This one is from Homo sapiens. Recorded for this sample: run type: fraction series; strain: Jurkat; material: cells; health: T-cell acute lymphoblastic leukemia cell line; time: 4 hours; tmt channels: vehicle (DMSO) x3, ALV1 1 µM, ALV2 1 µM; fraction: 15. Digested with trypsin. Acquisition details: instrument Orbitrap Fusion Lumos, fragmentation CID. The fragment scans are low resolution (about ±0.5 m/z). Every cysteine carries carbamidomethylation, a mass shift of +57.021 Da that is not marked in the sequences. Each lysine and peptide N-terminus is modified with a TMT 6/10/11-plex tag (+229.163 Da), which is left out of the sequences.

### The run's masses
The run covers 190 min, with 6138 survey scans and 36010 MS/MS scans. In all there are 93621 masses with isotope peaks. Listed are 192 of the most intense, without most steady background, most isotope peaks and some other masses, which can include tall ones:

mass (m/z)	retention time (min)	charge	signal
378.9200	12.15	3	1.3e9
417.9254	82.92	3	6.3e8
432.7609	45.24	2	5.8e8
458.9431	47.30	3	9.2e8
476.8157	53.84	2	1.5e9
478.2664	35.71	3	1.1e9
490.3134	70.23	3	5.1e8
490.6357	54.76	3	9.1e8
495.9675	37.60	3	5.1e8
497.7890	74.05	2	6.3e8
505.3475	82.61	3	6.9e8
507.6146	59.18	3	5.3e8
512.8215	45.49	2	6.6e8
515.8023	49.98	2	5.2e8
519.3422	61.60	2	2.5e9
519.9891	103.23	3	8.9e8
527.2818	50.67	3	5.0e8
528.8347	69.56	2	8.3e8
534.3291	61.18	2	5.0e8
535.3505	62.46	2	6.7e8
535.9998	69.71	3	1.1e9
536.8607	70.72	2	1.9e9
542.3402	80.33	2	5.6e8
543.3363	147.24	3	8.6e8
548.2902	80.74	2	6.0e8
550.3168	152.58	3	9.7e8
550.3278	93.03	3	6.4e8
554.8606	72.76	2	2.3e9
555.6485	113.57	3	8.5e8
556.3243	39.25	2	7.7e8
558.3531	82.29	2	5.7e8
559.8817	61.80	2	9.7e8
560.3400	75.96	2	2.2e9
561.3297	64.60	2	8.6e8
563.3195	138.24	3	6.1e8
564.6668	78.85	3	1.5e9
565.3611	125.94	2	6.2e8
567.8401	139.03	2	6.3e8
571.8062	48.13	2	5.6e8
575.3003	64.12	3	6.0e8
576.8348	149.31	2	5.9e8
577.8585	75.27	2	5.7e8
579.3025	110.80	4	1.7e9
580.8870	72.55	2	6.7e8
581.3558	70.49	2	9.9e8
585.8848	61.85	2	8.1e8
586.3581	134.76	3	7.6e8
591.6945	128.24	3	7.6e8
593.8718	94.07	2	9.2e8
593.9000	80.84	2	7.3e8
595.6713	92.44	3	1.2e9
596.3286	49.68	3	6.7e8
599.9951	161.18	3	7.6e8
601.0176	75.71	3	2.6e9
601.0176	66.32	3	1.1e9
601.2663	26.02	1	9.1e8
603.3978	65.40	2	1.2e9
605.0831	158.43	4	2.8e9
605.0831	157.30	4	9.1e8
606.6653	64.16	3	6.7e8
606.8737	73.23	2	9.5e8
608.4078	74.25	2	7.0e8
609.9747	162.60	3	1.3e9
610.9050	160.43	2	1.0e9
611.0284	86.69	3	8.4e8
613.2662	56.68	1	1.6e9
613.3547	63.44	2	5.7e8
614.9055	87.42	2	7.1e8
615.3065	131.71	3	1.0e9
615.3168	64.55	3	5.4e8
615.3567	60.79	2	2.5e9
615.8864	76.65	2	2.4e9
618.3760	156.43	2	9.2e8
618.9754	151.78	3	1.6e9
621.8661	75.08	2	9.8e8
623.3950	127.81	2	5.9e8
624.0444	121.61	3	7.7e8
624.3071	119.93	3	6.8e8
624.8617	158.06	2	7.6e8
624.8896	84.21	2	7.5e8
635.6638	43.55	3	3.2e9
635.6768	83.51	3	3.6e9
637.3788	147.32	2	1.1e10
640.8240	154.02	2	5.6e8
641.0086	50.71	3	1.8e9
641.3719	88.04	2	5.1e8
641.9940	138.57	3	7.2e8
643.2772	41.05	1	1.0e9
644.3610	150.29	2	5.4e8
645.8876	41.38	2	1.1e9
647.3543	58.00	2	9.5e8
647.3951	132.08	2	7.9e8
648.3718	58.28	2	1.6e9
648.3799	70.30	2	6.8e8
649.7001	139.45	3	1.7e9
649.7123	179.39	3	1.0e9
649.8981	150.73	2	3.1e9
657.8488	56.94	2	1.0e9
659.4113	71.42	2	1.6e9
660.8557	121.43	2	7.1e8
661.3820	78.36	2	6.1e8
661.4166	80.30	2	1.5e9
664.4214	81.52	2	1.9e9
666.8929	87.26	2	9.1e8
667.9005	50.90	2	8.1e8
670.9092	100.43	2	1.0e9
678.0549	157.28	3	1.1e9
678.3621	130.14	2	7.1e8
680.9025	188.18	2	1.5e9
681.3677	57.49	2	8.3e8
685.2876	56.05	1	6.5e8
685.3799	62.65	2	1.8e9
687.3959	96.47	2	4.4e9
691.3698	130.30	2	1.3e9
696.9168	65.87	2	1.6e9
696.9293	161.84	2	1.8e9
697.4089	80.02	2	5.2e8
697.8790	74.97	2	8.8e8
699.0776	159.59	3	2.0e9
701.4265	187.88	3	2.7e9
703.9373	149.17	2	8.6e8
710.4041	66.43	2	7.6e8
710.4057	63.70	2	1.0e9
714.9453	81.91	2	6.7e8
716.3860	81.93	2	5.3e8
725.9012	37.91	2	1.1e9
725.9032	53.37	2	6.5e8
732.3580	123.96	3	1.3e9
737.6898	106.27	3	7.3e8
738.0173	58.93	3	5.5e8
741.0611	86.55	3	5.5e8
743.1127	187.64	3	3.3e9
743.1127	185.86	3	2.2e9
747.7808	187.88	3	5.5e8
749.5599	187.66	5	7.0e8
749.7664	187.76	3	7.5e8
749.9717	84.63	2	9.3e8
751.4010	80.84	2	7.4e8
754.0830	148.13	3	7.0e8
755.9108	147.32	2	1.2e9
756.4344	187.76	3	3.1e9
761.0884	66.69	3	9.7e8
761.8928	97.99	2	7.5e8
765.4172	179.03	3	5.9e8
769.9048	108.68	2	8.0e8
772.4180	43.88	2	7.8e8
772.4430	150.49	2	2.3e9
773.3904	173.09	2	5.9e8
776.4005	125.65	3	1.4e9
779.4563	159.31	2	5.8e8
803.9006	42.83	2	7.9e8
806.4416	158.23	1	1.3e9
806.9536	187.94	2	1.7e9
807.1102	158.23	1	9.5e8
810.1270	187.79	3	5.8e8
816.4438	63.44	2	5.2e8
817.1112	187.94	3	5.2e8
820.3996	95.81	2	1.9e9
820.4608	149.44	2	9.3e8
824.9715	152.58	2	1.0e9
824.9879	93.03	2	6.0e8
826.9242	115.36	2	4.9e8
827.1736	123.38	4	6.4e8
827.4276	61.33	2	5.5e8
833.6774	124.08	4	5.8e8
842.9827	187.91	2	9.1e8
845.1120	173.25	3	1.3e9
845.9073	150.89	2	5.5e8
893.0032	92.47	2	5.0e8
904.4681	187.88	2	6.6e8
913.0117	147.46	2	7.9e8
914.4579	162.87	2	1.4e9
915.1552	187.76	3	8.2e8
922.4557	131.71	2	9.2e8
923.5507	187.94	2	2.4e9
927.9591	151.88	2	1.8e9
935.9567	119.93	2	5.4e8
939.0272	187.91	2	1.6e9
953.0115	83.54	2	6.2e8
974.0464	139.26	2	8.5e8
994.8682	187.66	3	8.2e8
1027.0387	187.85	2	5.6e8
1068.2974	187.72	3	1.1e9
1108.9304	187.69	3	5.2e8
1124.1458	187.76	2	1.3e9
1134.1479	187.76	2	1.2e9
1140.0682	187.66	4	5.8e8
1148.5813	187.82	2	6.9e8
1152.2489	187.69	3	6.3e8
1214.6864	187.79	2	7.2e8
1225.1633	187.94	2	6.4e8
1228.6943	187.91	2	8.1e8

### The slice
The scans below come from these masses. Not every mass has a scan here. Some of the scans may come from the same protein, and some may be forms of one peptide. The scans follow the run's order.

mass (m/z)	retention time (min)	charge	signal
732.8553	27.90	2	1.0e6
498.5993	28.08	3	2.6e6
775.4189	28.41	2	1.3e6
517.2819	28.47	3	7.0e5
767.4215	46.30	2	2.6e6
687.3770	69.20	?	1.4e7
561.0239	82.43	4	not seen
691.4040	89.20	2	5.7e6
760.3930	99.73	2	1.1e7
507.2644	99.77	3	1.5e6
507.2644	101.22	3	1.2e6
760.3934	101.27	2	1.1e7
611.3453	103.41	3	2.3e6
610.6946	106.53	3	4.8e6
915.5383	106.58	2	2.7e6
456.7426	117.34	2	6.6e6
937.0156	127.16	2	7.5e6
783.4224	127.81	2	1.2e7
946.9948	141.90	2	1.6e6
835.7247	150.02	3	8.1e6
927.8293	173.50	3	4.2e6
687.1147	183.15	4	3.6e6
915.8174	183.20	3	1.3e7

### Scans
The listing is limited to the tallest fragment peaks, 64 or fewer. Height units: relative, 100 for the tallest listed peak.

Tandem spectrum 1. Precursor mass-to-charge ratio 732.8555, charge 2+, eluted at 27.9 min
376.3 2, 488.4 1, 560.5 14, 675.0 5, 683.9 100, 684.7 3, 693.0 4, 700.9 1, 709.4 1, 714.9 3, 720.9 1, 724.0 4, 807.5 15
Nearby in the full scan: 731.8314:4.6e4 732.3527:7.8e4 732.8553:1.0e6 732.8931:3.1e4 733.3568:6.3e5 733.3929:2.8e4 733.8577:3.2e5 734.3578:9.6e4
Annotated peaks: none
Ranking: no reliable match

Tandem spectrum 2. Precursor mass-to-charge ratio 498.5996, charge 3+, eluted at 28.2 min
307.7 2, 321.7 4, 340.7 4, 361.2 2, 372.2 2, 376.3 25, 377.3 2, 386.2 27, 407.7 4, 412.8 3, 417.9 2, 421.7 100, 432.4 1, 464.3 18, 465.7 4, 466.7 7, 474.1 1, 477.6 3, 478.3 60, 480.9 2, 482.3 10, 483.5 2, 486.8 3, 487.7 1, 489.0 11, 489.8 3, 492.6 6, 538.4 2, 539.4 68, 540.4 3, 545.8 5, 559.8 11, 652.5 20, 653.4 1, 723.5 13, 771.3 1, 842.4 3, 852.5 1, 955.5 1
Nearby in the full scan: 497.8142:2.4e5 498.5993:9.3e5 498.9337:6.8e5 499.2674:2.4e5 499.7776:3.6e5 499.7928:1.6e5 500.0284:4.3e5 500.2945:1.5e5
Annotated peaks:
mz,ion
376.3,y(1)
539.4,y(2)
652.5,y(3)
723.5,y(4)
482.3,b(2)
321.7,b(3)++
771.3,b(4)
386.2,b(4)++
842.4,b(5)
421.7,b(5)++
955.5,b(6)
478.3,b(6)++
559.8,b(7)++
464.3,b(2)-H2O
412.8,b(5)-H2O++
492.6,parent-H2O+++
483.5,b(2) iso1
540.4,y(2) iso1
653.4,y(3) iso1
Ranking:
#1 DHCEALYK (confidence 0.99)
Source protein: GTPase IMAP family member 2 (GIMAP2, Q9UG22)

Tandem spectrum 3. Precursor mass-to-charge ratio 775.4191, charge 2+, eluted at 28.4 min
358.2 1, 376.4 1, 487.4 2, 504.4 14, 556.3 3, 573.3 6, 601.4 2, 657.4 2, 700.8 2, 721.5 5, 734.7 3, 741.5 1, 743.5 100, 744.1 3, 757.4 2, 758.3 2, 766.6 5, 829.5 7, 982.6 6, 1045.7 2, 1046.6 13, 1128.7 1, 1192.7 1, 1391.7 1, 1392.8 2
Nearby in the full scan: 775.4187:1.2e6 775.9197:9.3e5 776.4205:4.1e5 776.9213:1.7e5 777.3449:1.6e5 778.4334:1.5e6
Annotated peaks:
mz,ion
376.4,y(1)
504.4,y(2)
829.5,y(5)
721.5,b(4)
1046.6,b(7)
766.6,parent-H2O++
Ranking:
#1 QM[+15.9949]SEPLDQK (confidence 0.99)
Source protein: Peroxisomal ATPase PEX1 (PEX1, O43933)

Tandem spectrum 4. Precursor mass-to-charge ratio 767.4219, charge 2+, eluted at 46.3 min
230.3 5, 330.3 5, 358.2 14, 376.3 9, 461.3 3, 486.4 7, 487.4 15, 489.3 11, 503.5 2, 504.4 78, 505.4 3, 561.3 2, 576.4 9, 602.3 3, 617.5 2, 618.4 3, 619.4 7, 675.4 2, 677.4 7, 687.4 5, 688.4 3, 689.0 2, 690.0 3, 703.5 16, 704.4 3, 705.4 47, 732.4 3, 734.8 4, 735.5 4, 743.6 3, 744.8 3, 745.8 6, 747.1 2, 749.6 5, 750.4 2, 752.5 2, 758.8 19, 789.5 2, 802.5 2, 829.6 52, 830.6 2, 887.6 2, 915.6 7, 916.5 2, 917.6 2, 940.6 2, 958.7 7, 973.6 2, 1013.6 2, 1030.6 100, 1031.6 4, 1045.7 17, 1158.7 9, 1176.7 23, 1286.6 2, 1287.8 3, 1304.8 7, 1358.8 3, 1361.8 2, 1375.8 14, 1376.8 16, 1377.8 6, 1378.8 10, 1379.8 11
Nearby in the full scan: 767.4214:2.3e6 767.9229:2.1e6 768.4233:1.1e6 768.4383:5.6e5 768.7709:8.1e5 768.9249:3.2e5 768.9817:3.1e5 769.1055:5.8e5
Compared with scan 3, the neutral mass is about 15.99 Da lighter. Shared peaks include scan 3's y(1), y(2) and y(5). Moved by the same mass: that scan's b(4) to 705.4, b(7) to 1030.6.
Annotated peaks:
mz,ion
376.3,y(1)
504.4,y(2)
619.4,y(3)
732.4,y(4)
829.6,y(5)
958.7,y(6)
1045.7,y(7)
1176.7,y(8)
358.2,b(1)
489.3,b(2)
576.4,b(3)
705.4,b(4)
802.5,b(5)
915.6,b(6)
1030.6,b(7)
1158.7,b(8)
486.4,y(2)-H2O
487.4,y(2)-NH3
602.3,y(3)-NH3
940.6,y(6)-H2O
687.4,b(4)-H2O
1013.6,b(7)-NH3
330.3,a(1)
461.3,a(2)
677.4,a(4)
758.8,parent-H2O++
505.4,y(2) iso1
830.6,y(5) iso1
916.5,b(6) iso1
1031.6,b(7) iso1
Ranking:
#1 QMSEPLDQK (confidence 0.99)
Source protein: Peroxisomal ATPase PEX1 (PEX1, O43933)

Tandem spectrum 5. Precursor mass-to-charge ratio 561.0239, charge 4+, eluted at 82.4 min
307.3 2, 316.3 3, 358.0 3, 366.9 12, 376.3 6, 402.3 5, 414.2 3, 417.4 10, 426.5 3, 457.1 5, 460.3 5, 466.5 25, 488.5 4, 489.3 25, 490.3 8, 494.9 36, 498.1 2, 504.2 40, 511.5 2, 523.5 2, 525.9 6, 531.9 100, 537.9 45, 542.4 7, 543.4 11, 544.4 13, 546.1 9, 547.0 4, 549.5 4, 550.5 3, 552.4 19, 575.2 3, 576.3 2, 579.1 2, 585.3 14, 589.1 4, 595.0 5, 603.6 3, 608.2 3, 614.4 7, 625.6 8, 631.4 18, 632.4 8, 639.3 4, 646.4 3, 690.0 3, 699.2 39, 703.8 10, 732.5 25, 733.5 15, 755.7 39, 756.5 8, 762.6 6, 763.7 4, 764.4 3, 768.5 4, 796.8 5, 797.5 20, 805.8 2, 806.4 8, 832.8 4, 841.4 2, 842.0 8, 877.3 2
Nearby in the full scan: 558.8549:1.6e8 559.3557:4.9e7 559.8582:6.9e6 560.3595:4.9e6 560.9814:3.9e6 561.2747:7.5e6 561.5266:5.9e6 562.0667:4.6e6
Annotated peaks:
mz,ion
402.3,y(3)
489.3,y(4)
631.4,y(6)
732.5,y(7)
366.9,y(7)++
460.3,b(2)
575.2,b(3)
417.4,b(9)+++
699.2,b(10)++
755.7,b(11)++
504.2,b(11)+++
537.9,b(12)+++
585.3,b(14)+++
542.4,y(5)-H2O
543.4,y(5)-NH3
466.5,b(10)+++ or y(13)-H2O+++
490.3,y(4) iso1
632.4,y(6) iso1
733.5,y(7) iso1
Ranking:
#1 DDDHN[+0.9840]GHIDFITAASNLR (confidence 0.90)
Source protein: Ubiquitin-like modifier-activating enzyme 6 (UBA6, A0AVT1)

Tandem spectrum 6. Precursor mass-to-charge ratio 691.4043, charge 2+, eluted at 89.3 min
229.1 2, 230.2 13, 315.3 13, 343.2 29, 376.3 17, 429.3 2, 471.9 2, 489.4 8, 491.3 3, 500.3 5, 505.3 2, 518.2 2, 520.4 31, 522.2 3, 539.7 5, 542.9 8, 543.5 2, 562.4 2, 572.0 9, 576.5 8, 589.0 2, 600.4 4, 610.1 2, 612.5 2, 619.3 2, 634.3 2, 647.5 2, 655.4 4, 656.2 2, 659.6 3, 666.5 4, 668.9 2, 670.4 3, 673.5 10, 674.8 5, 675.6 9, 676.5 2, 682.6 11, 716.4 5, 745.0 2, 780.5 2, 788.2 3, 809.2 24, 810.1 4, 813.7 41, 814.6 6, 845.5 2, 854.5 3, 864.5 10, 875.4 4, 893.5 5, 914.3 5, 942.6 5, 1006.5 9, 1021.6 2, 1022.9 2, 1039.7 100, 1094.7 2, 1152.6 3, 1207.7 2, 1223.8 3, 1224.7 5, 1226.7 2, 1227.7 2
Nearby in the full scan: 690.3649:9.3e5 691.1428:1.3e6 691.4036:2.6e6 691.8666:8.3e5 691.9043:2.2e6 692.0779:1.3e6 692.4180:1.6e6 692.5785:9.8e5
Annotated peaks:
mz,ion
489.4,y(4)
716.4,y(6)
845.5,y(7)
942.6,y(8)
471.9,y(8)++
1039.7,y(9)
520.4,y(9)++
343.2,b(1)
666.5,b(4)
780.5,b(5)
893.5,b(6)
1094.7,b(8)
1207.7,b(9)
875.4,b(6)-H2O
315.3,a(1)
682.6,parent-H2O++
Ranking:
#1 LPPENLSNLR (confidence 0.99)
Source protein: Bargin (BARGIN, Q6ZT62) (or a close relative)

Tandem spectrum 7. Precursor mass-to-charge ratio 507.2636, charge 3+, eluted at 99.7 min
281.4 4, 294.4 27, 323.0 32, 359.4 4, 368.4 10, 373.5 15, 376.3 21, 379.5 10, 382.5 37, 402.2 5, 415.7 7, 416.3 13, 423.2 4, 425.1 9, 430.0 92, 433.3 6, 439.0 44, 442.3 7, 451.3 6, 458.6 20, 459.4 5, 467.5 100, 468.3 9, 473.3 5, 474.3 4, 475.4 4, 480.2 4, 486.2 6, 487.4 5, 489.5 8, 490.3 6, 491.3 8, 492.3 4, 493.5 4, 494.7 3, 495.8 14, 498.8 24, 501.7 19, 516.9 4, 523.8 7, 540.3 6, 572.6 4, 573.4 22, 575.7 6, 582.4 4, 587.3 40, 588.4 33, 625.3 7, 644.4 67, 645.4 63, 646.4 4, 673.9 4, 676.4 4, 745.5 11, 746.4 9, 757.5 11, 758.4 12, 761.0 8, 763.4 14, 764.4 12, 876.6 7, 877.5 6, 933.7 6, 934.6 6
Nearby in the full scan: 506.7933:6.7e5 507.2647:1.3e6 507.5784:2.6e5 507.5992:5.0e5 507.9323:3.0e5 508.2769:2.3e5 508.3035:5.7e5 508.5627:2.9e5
Annotated peaks:
mz,ion
587.3,y(4)
294.4,y(4)++
644.4,y(5)
323.0,y(5)++
757.5,y(6)
379.5,y(6)++
676.4,b(4)
763.4,b(5)
382.5,b(5)++
876.6,b(6)
439.0,b(6)++
933.7,b(7)
467.5,b(7)++
473.3,y(3)-NH3
745.5,b(5)-H2O
373.5,b(5)-H2O++
430.0,b(6)-H2O++
501.7,parent-H2O+++
Ranking:
#1 ALM[+15.9949]DSLGPEWR (confidence 0.98)
Source protein: Mitochondrial import receptor subunit TOM34 (TOMM34, Q15785)

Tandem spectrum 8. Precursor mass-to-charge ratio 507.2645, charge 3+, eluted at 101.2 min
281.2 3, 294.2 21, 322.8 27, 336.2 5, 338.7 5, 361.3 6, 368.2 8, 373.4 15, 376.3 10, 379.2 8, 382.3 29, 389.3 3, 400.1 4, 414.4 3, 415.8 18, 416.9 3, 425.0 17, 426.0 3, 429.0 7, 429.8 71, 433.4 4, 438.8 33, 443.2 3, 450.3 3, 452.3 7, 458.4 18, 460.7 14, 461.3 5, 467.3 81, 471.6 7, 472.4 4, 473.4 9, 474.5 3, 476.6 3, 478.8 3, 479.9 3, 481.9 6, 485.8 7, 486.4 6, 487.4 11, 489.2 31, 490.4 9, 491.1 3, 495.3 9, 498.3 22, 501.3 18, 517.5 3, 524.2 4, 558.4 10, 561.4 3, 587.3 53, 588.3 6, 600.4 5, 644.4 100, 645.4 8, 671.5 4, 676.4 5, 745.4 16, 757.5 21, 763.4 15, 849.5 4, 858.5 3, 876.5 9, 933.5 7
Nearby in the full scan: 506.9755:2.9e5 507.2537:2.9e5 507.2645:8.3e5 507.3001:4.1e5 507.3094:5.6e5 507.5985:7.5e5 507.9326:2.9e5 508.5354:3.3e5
The same precursor as scan 7. The peaks in common include that scan's b(7), b(7)++, y(4), y(4)++, y(5), y(5)++, y(6) and y(6)++.
Annotated peaks:
mz,ion
361.3,y(2)
587.3,y(4)
294.2,y(4)++
644.4,y(5)
322.8,y(5)++
757.5,y(6)
379.2,y(6)++
414.4,b(2)
561.4,b(3)
676.4,b(4)
763.4,b(5)
382.3,b(5)++
876.5,b(6)
438.8,b(6)++
933.5,b(7)
467.3,b(7)++
745.4,b(5)-H2O
373.4,b(5)-H2O++
858.5,b(6)-H2O
429.8,b(6)-H2O++
458.4,b(7)-H2O++
501.3,parent-H2O+++
588.3,y(4) iso1
645.4,y(5) iso1
Ranking:
#1 ALM[+15.9949]DSLGPEWR (confidence 0.99)
Source protein: Mitochondrial import receptor subunit TOM34 (TOMM34, Q15785)

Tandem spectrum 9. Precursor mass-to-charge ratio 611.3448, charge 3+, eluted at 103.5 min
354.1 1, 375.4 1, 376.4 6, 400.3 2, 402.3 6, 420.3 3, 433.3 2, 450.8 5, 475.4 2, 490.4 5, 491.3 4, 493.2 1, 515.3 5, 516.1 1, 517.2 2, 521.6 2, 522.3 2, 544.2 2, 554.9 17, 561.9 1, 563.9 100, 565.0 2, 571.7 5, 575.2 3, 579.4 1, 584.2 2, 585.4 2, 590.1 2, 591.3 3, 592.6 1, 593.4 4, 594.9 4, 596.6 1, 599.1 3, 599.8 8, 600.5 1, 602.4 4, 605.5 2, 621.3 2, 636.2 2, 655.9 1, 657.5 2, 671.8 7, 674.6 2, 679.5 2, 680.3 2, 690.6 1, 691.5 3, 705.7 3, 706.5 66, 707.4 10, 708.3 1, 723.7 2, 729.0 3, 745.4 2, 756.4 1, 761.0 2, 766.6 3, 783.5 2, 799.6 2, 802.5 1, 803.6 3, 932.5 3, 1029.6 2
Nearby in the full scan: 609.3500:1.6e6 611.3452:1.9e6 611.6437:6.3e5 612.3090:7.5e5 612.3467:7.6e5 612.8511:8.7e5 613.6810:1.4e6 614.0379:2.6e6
Annotated peaks:
mz,ion
376.4,y(1)
707.4,y(4)
932.5,y(6)
1029.6,y(7)
515.3,y(7)++
593.4,b(3)
706.5,b(4)
803.6,b(5)
450.8,b(6)++
729.0,b(11)++
490.4,b(7)-H2O++
708.3,y(4) iso1
Ranking:
#1 SYLLPPPQTDDK (confidence 0.99)
Source protein: Myotubularin-related protein 10 (MTMR10, Q9NXD2)

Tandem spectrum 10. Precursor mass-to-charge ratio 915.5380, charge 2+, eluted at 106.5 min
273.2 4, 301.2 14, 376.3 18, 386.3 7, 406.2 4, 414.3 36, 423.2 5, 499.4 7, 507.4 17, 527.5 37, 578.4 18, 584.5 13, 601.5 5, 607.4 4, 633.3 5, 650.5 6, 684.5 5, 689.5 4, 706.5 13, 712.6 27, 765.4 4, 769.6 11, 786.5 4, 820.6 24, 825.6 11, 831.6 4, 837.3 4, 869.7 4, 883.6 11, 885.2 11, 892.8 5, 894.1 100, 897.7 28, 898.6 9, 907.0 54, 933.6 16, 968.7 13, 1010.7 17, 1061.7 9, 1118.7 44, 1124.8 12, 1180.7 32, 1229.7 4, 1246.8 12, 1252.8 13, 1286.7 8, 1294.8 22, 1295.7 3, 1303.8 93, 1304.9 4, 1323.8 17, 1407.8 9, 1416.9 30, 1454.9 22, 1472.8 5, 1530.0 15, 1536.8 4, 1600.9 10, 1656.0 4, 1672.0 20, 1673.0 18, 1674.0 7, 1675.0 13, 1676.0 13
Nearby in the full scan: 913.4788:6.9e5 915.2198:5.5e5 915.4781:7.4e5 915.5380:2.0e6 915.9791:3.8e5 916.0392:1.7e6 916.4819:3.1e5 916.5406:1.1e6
Annotated peaks:
mz,ion
376.3,y(1)
507.4,y(2)
578.4,y(3)
706.5,y(4)
820.6,y(5)
933.6,y(6)
1061.7,y(7)
1118.7,y(8)
1246.8,y(9)
1303.8,y(10)
1416.9,y(11)
1530.0,y(12)
765.4,y(12)++
301.2,b(1)
414.3,b(2)
527.5,b(3)
584.5,b(4)
712.6,b(5)
769.6,b(6)
897.7,b(7)
1010.7,b(8)
1124.8,b(9)
1252.8,b(10)
1323.8,b(11)
1454.9,b(12)
689.5,y(4)-NH3
1229.7,y(9)-NH3
1286.7,y(10)-NH3
273.2,a(1)
386.3,a(2)
499.4,a(3)
684.5,a(5)
869.7,a(7)
907.0,parent-H2O++
898.6,b(7) iso1
1304.9,y(10) iso1
Ranking:
#1 ALIGQGQLNQAMK (confidence 0.99)
Source protein: Signal recognition particle subunit SRP72 (SRP72, O76094)

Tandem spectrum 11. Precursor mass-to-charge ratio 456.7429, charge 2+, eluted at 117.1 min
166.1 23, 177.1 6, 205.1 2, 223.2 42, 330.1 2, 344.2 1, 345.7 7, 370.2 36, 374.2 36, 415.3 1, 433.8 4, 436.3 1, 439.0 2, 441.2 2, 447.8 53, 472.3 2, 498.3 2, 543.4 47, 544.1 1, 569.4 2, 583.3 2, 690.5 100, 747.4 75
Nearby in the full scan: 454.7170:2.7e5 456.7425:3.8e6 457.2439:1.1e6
Annotated peaks:
mz,ion
166.1,y(1)
223.2,y(2)
370.2,y(3)
441.2,y(4)
569.4,y(6)
344.2,b(1)
415.3,b(2)
472.3,b(3)
543.4,b(4)
690.5,b(5)
747.4,b(6)
447.8,parent-H2O++
Ranking:
#1 NAGAFGF (confidence 0.99)
Source protein: Protein diaphanous homolog 1 (DIAPH1, O60610)

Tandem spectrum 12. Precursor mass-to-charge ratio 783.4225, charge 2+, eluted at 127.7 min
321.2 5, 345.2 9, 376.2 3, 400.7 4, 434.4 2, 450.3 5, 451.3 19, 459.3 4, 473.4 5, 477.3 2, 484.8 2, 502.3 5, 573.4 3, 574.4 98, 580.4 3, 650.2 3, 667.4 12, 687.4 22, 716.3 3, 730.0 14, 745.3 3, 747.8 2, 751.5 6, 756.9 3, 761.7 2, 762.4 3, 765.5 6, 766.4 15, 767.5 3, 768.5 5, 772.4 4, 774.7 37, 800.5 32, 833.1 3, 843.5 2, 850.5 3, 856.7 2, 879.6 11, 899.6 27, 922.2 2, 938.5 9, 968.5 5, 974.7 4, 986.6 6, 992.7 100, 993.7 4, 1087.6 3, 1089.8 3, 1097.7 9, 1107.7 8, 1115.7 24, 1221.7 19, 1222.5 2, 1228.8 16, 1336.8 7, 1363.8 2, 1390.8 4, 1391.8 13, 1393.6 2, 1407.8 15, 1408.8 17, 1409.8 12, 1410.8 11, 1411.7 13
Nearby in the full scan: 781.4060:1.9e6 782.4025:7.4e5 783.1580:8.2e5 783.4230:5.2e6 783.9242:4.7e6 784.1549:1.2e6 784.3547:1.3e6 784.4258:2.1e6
Annotated peaks:
mz,ion
451.3,y(3)
580.4,y(4)
667.4,y(5)
766.4,y(6)
879.6,y(7)
992.7,y(8)
1107.7,y(9)
1221.7,y(10)
345.2,b(1)
459.3,b(2)
574.4,b(3)
687.4,b(4)
800.5,b(5)
899.6,b(6)
986.6,b(7)
1115.7,b(8)
1228.8,b(9)
1391.8,b(10)
321.2,y(2)-NH3
434.4,y(3)-NH3
974.7,y(8)-H2O
968.5,b(7)-H2O
1097.7,b(8)-H2O
1087.6,a(8)
1363.8,a(10)
774.7,parent-H2O++
767.5,y(6) iso1
993.7,y(8) iso1
1222.5,y(10) iso1
Ranking:
#1 DNDLLVSELYR (confidence 0.99)
Source protein: SH3KBP1-binding protein 1 (SHKBP1, Q8TBC3)

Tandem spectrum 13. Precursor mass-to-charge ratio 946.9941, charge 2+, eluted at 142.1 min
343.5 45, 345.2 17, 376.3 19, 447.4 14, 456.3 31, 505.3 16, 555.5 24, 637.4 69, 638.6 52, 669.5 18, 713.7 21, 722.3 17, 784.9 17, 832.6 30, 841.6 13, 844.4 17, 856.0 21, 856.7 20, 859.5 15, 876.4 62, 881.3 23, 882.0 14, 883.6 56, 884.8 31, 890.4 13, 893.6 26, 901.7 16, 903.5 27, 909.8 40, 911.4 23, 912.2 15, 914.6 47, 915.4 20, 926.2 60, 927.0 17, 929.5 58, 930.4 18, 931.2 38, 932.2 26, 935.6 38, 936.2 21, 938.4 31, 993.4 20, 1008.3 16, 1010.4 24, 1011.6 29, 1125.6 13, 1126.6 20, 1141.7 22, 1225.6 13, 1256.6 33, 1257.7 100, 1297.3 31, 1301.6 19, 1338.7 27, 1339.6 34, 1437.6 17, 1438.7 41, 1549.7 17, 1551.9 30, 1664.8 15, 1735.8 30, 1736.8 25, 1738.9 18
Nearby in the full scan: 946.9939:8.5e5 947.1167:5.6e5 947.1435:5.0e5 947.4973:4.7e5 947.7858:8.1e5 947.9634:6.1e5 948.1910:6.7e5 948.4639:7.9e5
Annotated peaks:
mz,ion
345.2,y(3)
637.4,y(5)
1010.4,y(8)
1125.6,y(9)
1338.7,y(11)
1437.6,y(12)
456.3,b(2)
555.5,b(3)
669.5,b(4)
883.6,b(6)
1141.7,b(8)
1256.6,b(9)
993.4,y(8)-NH3
938.4,parent-H2O++
Ranking:
#1 LLVNVDEEDYELGR (confidence 0.99)
Source protein: Death effector domain-containing protein (DEDD, O75618)

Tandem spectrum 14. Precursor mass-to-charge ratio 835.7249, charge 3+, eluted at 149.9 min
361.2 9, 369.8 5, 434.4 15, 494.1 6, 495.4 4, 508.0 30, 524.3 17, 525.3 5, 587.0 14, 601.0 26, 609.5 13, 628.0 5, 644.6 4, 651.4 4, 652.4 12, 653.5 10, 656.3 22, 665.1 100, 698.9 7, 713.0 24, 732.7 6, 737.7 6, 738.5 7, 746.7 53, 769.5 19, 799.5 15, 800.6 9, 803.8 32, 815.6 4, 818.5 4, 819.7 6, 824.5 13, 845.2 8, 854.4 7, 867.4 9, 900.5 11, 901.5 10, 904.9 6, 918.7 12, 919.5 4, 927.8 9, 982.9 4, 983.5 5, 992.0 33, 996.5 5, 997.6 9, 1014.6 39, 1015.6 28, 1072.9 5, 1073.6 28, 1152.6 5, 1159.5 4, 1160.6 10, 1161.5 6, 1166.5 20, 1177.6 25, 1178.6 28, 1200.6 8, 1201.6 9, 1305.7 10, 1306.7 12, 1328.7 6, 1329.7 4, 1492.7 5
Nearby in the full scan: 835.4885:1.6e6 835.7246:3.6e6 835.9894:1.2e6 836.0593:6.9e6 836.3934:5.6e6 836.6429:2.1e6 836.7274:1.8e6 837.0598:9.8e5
Annotated peaks:
mz,ion
361.2,y(2)
524.3,y(3)
652.4,y(4)
799.5,y(5)
900.5,y(6)
1177.6,y(8)
1305.7,y(9)
495.4,b(2)
609.5,b(3)
738.5,b(4)
369.8,b(4)++
867.4,b(5)
434.4,b(5)++
1200.6,b(7)
601.0,b(7)++
1328.7,b(8)
665.1,b(8)++
803.8,b(10)++
927.8,b(12)++
1072.9,b(14)++
1166.5,b(15)++
1160.6,y(8)-NH3
845.2,b(11)-H2O++
918.7,b(12)-H2O++
508.0,b(6)++ or y(7)++
746.7,y(10)++ or b(9)++
997.6,b(6)-NH3 or y(7)-NH3
1014.6,y(7) or b(6)
525.3,y(3) iso1
800.6,y(5) iso1
1161.5,y(8)-NH3 iso1
1329.7,b(8) iso1
Ranking:
#1 QHNEEFWQYNTFQYWR (confidence 0.99)
Source protein: Uncharacterized protein C9orf40 (C9orf40, Q8IXQ3)

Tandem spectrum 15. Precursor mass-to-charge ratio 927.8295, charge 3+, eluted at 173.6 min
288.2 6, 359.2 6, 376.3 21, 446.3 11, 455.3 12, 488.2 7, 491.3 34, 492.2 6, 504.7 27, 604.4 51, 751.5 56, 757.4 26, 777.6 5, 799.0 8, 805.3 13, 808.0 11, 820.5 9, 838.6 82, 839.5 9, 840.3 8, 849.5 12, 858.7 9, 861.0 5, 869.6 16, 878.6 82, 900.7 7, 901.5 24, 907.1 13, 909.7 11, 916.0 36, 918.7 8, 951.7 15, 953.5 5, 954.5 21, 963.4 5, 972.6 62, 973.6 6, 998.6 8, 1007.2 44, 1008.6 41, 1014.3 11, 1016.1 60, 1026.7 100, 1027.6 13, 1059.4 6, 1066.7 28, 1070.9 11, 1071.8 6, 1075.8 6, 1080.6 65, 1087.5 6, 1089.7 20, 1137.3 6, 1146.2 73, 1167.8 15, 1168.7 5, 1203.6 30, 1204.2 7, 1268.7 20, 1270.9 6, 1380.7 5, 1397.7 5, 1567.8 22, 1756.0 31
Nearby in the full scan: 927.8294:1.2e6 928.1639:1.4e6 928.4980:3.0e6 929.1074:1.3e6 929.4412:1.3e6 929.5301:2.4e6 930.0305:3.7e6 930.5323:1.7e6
Annotated peaks:
mz,ion
376.3,y(1)
491.3,y(2)
604.4,y(3)
751.5,y(4)
838.6,y(5)
951.7,y(6)
1066.7,y(7)
1167.8,y(8)
1268.7,y(9)
1397.7,y(10)
1756.0,y(13)
878.6,y(13)++
1026.7,b(8)
1270.9,b(10)
757.4,b(12)++
808.0,b(13)++
858.7,b(14)++
916.0,b(15)++
972.6,b(16)++
1016.1,b(17)++
1089.7,b(18)++
1146.2,b(19)++
1203.6,b(20)++
820.5,y(5)-H2O
1380.7,y(10)-NH3
869.6,y(13)-H2O++
455.3,b(7)-H2O++
1008.6,b(8)-H2O
799.0,b(13)-H2O++
849.5,b(14)-H2O++
907.1,b(15)-H2O++
1007.2,b(17)-H2O++
1080.6,b(18)-H2O++
1137.3,b(19)-H2O++
998.6,a(8)
492.2,y(2) iso1
839.5,y(5) iso1
1027.6,b(8) iso1
1168.7,y(8) iso1
Ranking:
#1 VHVTSSSVPFNETTDLSFLDK (confidence 0.99)
Source protein: Ubiquitin-like modifier-activating enzyme 6 (UBA6, A0AVT1)

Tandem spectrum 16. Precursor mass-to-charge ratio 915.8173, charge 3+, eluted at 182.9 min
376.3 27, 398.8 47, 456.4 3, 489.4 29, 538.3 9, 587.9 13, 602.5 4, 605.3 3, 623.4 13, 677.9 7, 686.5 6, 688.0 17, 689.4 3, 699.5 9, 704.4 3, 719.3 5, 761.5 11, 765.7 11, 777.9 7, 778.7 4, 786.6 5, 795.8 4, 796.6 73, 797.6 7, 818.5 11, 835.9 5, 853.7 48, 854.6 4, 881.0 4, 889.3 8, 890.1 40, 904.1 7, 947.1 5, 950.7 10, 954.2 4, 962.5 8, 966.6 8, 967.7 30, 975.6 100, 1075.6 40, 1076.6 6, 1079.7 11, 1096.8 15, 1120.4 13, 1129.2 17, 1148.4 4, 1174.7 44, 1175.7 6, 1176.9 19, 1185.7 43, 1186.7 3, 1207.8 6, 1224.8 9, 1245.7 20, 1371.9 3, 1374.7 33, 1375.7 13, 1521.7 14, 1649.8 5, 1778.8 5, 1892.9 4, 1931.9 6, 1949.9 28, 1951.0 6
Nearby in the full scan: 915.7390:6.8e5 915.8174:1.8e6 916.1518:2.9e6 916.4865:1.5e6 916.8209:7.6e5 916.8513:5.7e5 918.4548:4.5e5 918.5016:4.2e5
Annotated peaks:
mz,ion
376.3,y(1)
489.4,y(2)
602.5,y(3)
699.5,y(4)
796.6,y(5)
398.8,y(5)++
853.7,y(6)
967.7,y(7)
1096.8,y(8)
1224.8,y(9)
1371.9,y(10)
686.5,y(10)++
786.6,y(12)++
835.9,y(13)++
689.4,b(4)
818.5,b(5)
962.5,b(7)
1075.6,b(8)
538.3,b(8)++
1174.7,b(9)
587.9,b(9)++
1245.7,b(10)
623.4,b(10)++
1374.7,b(11)
688.0,b(11)++
1521.7,b(12)
761.5,b(12)++
1649.8,b(13)
1778.8,b(14)
890.1,b(14)++
1892.9,b(15)
947.1,b(15)++
1949.9,b(16)
975.6,b(16)++
1129.2,b(19)++
1185.7,b(20)++
950.7,y(7)-NH3
1079.7,y(8)-NH3
1207.8,y(9)-NH3
881.0,b(14)-H2O++
1931.9,b(16)-H2O
966.6,b(16)-H2O++
1176.9,b(20)-H2O++
797.6,y(5) iso1
854.6,y(6) iso1
1076.6,b(8) iso1
1175.7,b(9) iso1
1375.7,b(11) iso1
1951.0,b(16) iso1
Ranking:
#1 QESDESGIVAEFQENGPPLLK (confidence 0.99)
Source protein: Transcriptional activator Myb (MYB, P10242)

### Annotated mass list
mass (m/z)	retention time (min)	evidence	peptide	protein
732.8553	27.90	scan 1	unknown	-
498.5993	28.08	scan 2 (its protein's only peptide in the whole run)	DHCEALYK	GIMAP2 (rests on one peptide)
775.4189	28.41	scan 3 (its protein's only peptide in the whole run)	QM[+15.9949]SEPLDQK	PEX1 (rests on one peptide)
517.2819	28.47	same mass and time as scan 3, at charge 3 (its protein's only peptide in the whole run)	QM[+15.9949]SEPLDQK	PEX1 (rests on one peptide)
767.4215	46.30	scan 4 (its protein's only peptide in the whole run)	QMSEPLDQK	PEX1 (rests on one peptide)
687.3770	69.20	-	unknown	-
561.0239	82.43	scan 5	DDDHN[+0.9840]GHIDFITAASNLR	UBA6
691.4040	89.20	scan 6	LPPENLSNLR	BARGIN (or a close relative)
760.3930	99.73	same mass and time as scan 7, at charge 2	ALM[+15.9949]DSLGPEWR	TOMM34
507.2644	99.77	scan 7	ALM[+15.9949]DSLGPEWR	TOMM34
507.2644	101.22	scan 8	ALM[+15.9949]DSLGPEWR	TOMM34
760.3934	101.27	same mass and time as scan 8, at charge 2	ALM[+15.9949]DSLGPEWR	TOMM34
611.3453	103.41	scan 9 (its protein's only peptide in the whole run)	SYLLPPPQTDDK	MTMR10 (rests on one peptide)
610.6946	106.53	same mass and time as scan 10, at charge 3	ALIGQGQLNQAMK	SRP72
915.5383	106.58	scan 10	ALIGQGQLNQAMK	SRP72
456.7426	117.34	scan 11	NAGAFGF	DIAPH1
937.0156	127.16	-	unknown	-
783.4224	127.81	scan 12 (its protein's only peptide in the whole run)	DNDLLVSELYR	SHKBP1 (rests on one peptide)
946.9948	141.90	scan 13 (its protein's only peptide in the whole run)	LLVNVDEEDYELGR	DEDD (rests on one peptide)
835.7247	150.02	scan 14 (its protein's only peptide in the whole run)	QHNEEFWQYNTFQYWR	C9orf40 (rests on one peptide)
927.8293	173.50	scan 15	VHVTSSSVPFNETTDLSFLDK	UBA6
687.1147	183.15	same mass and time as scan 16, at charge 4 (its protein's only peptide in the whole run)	QESDESGIVAEFQENGPPLLK	MYB (rests on one peptide)
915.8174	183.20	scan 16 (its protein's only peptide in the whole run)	QESDESGIVAEFQENGPPLLK	MYB (rests on one peptide)

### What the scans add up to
- Scans 5 and 15: 2 peptides of Ubiquitin-like modifier-activating enzyme 6 (UBA6, A0AVT1). These scans cover residues 133-153 and 852-869 of its 1052 residues.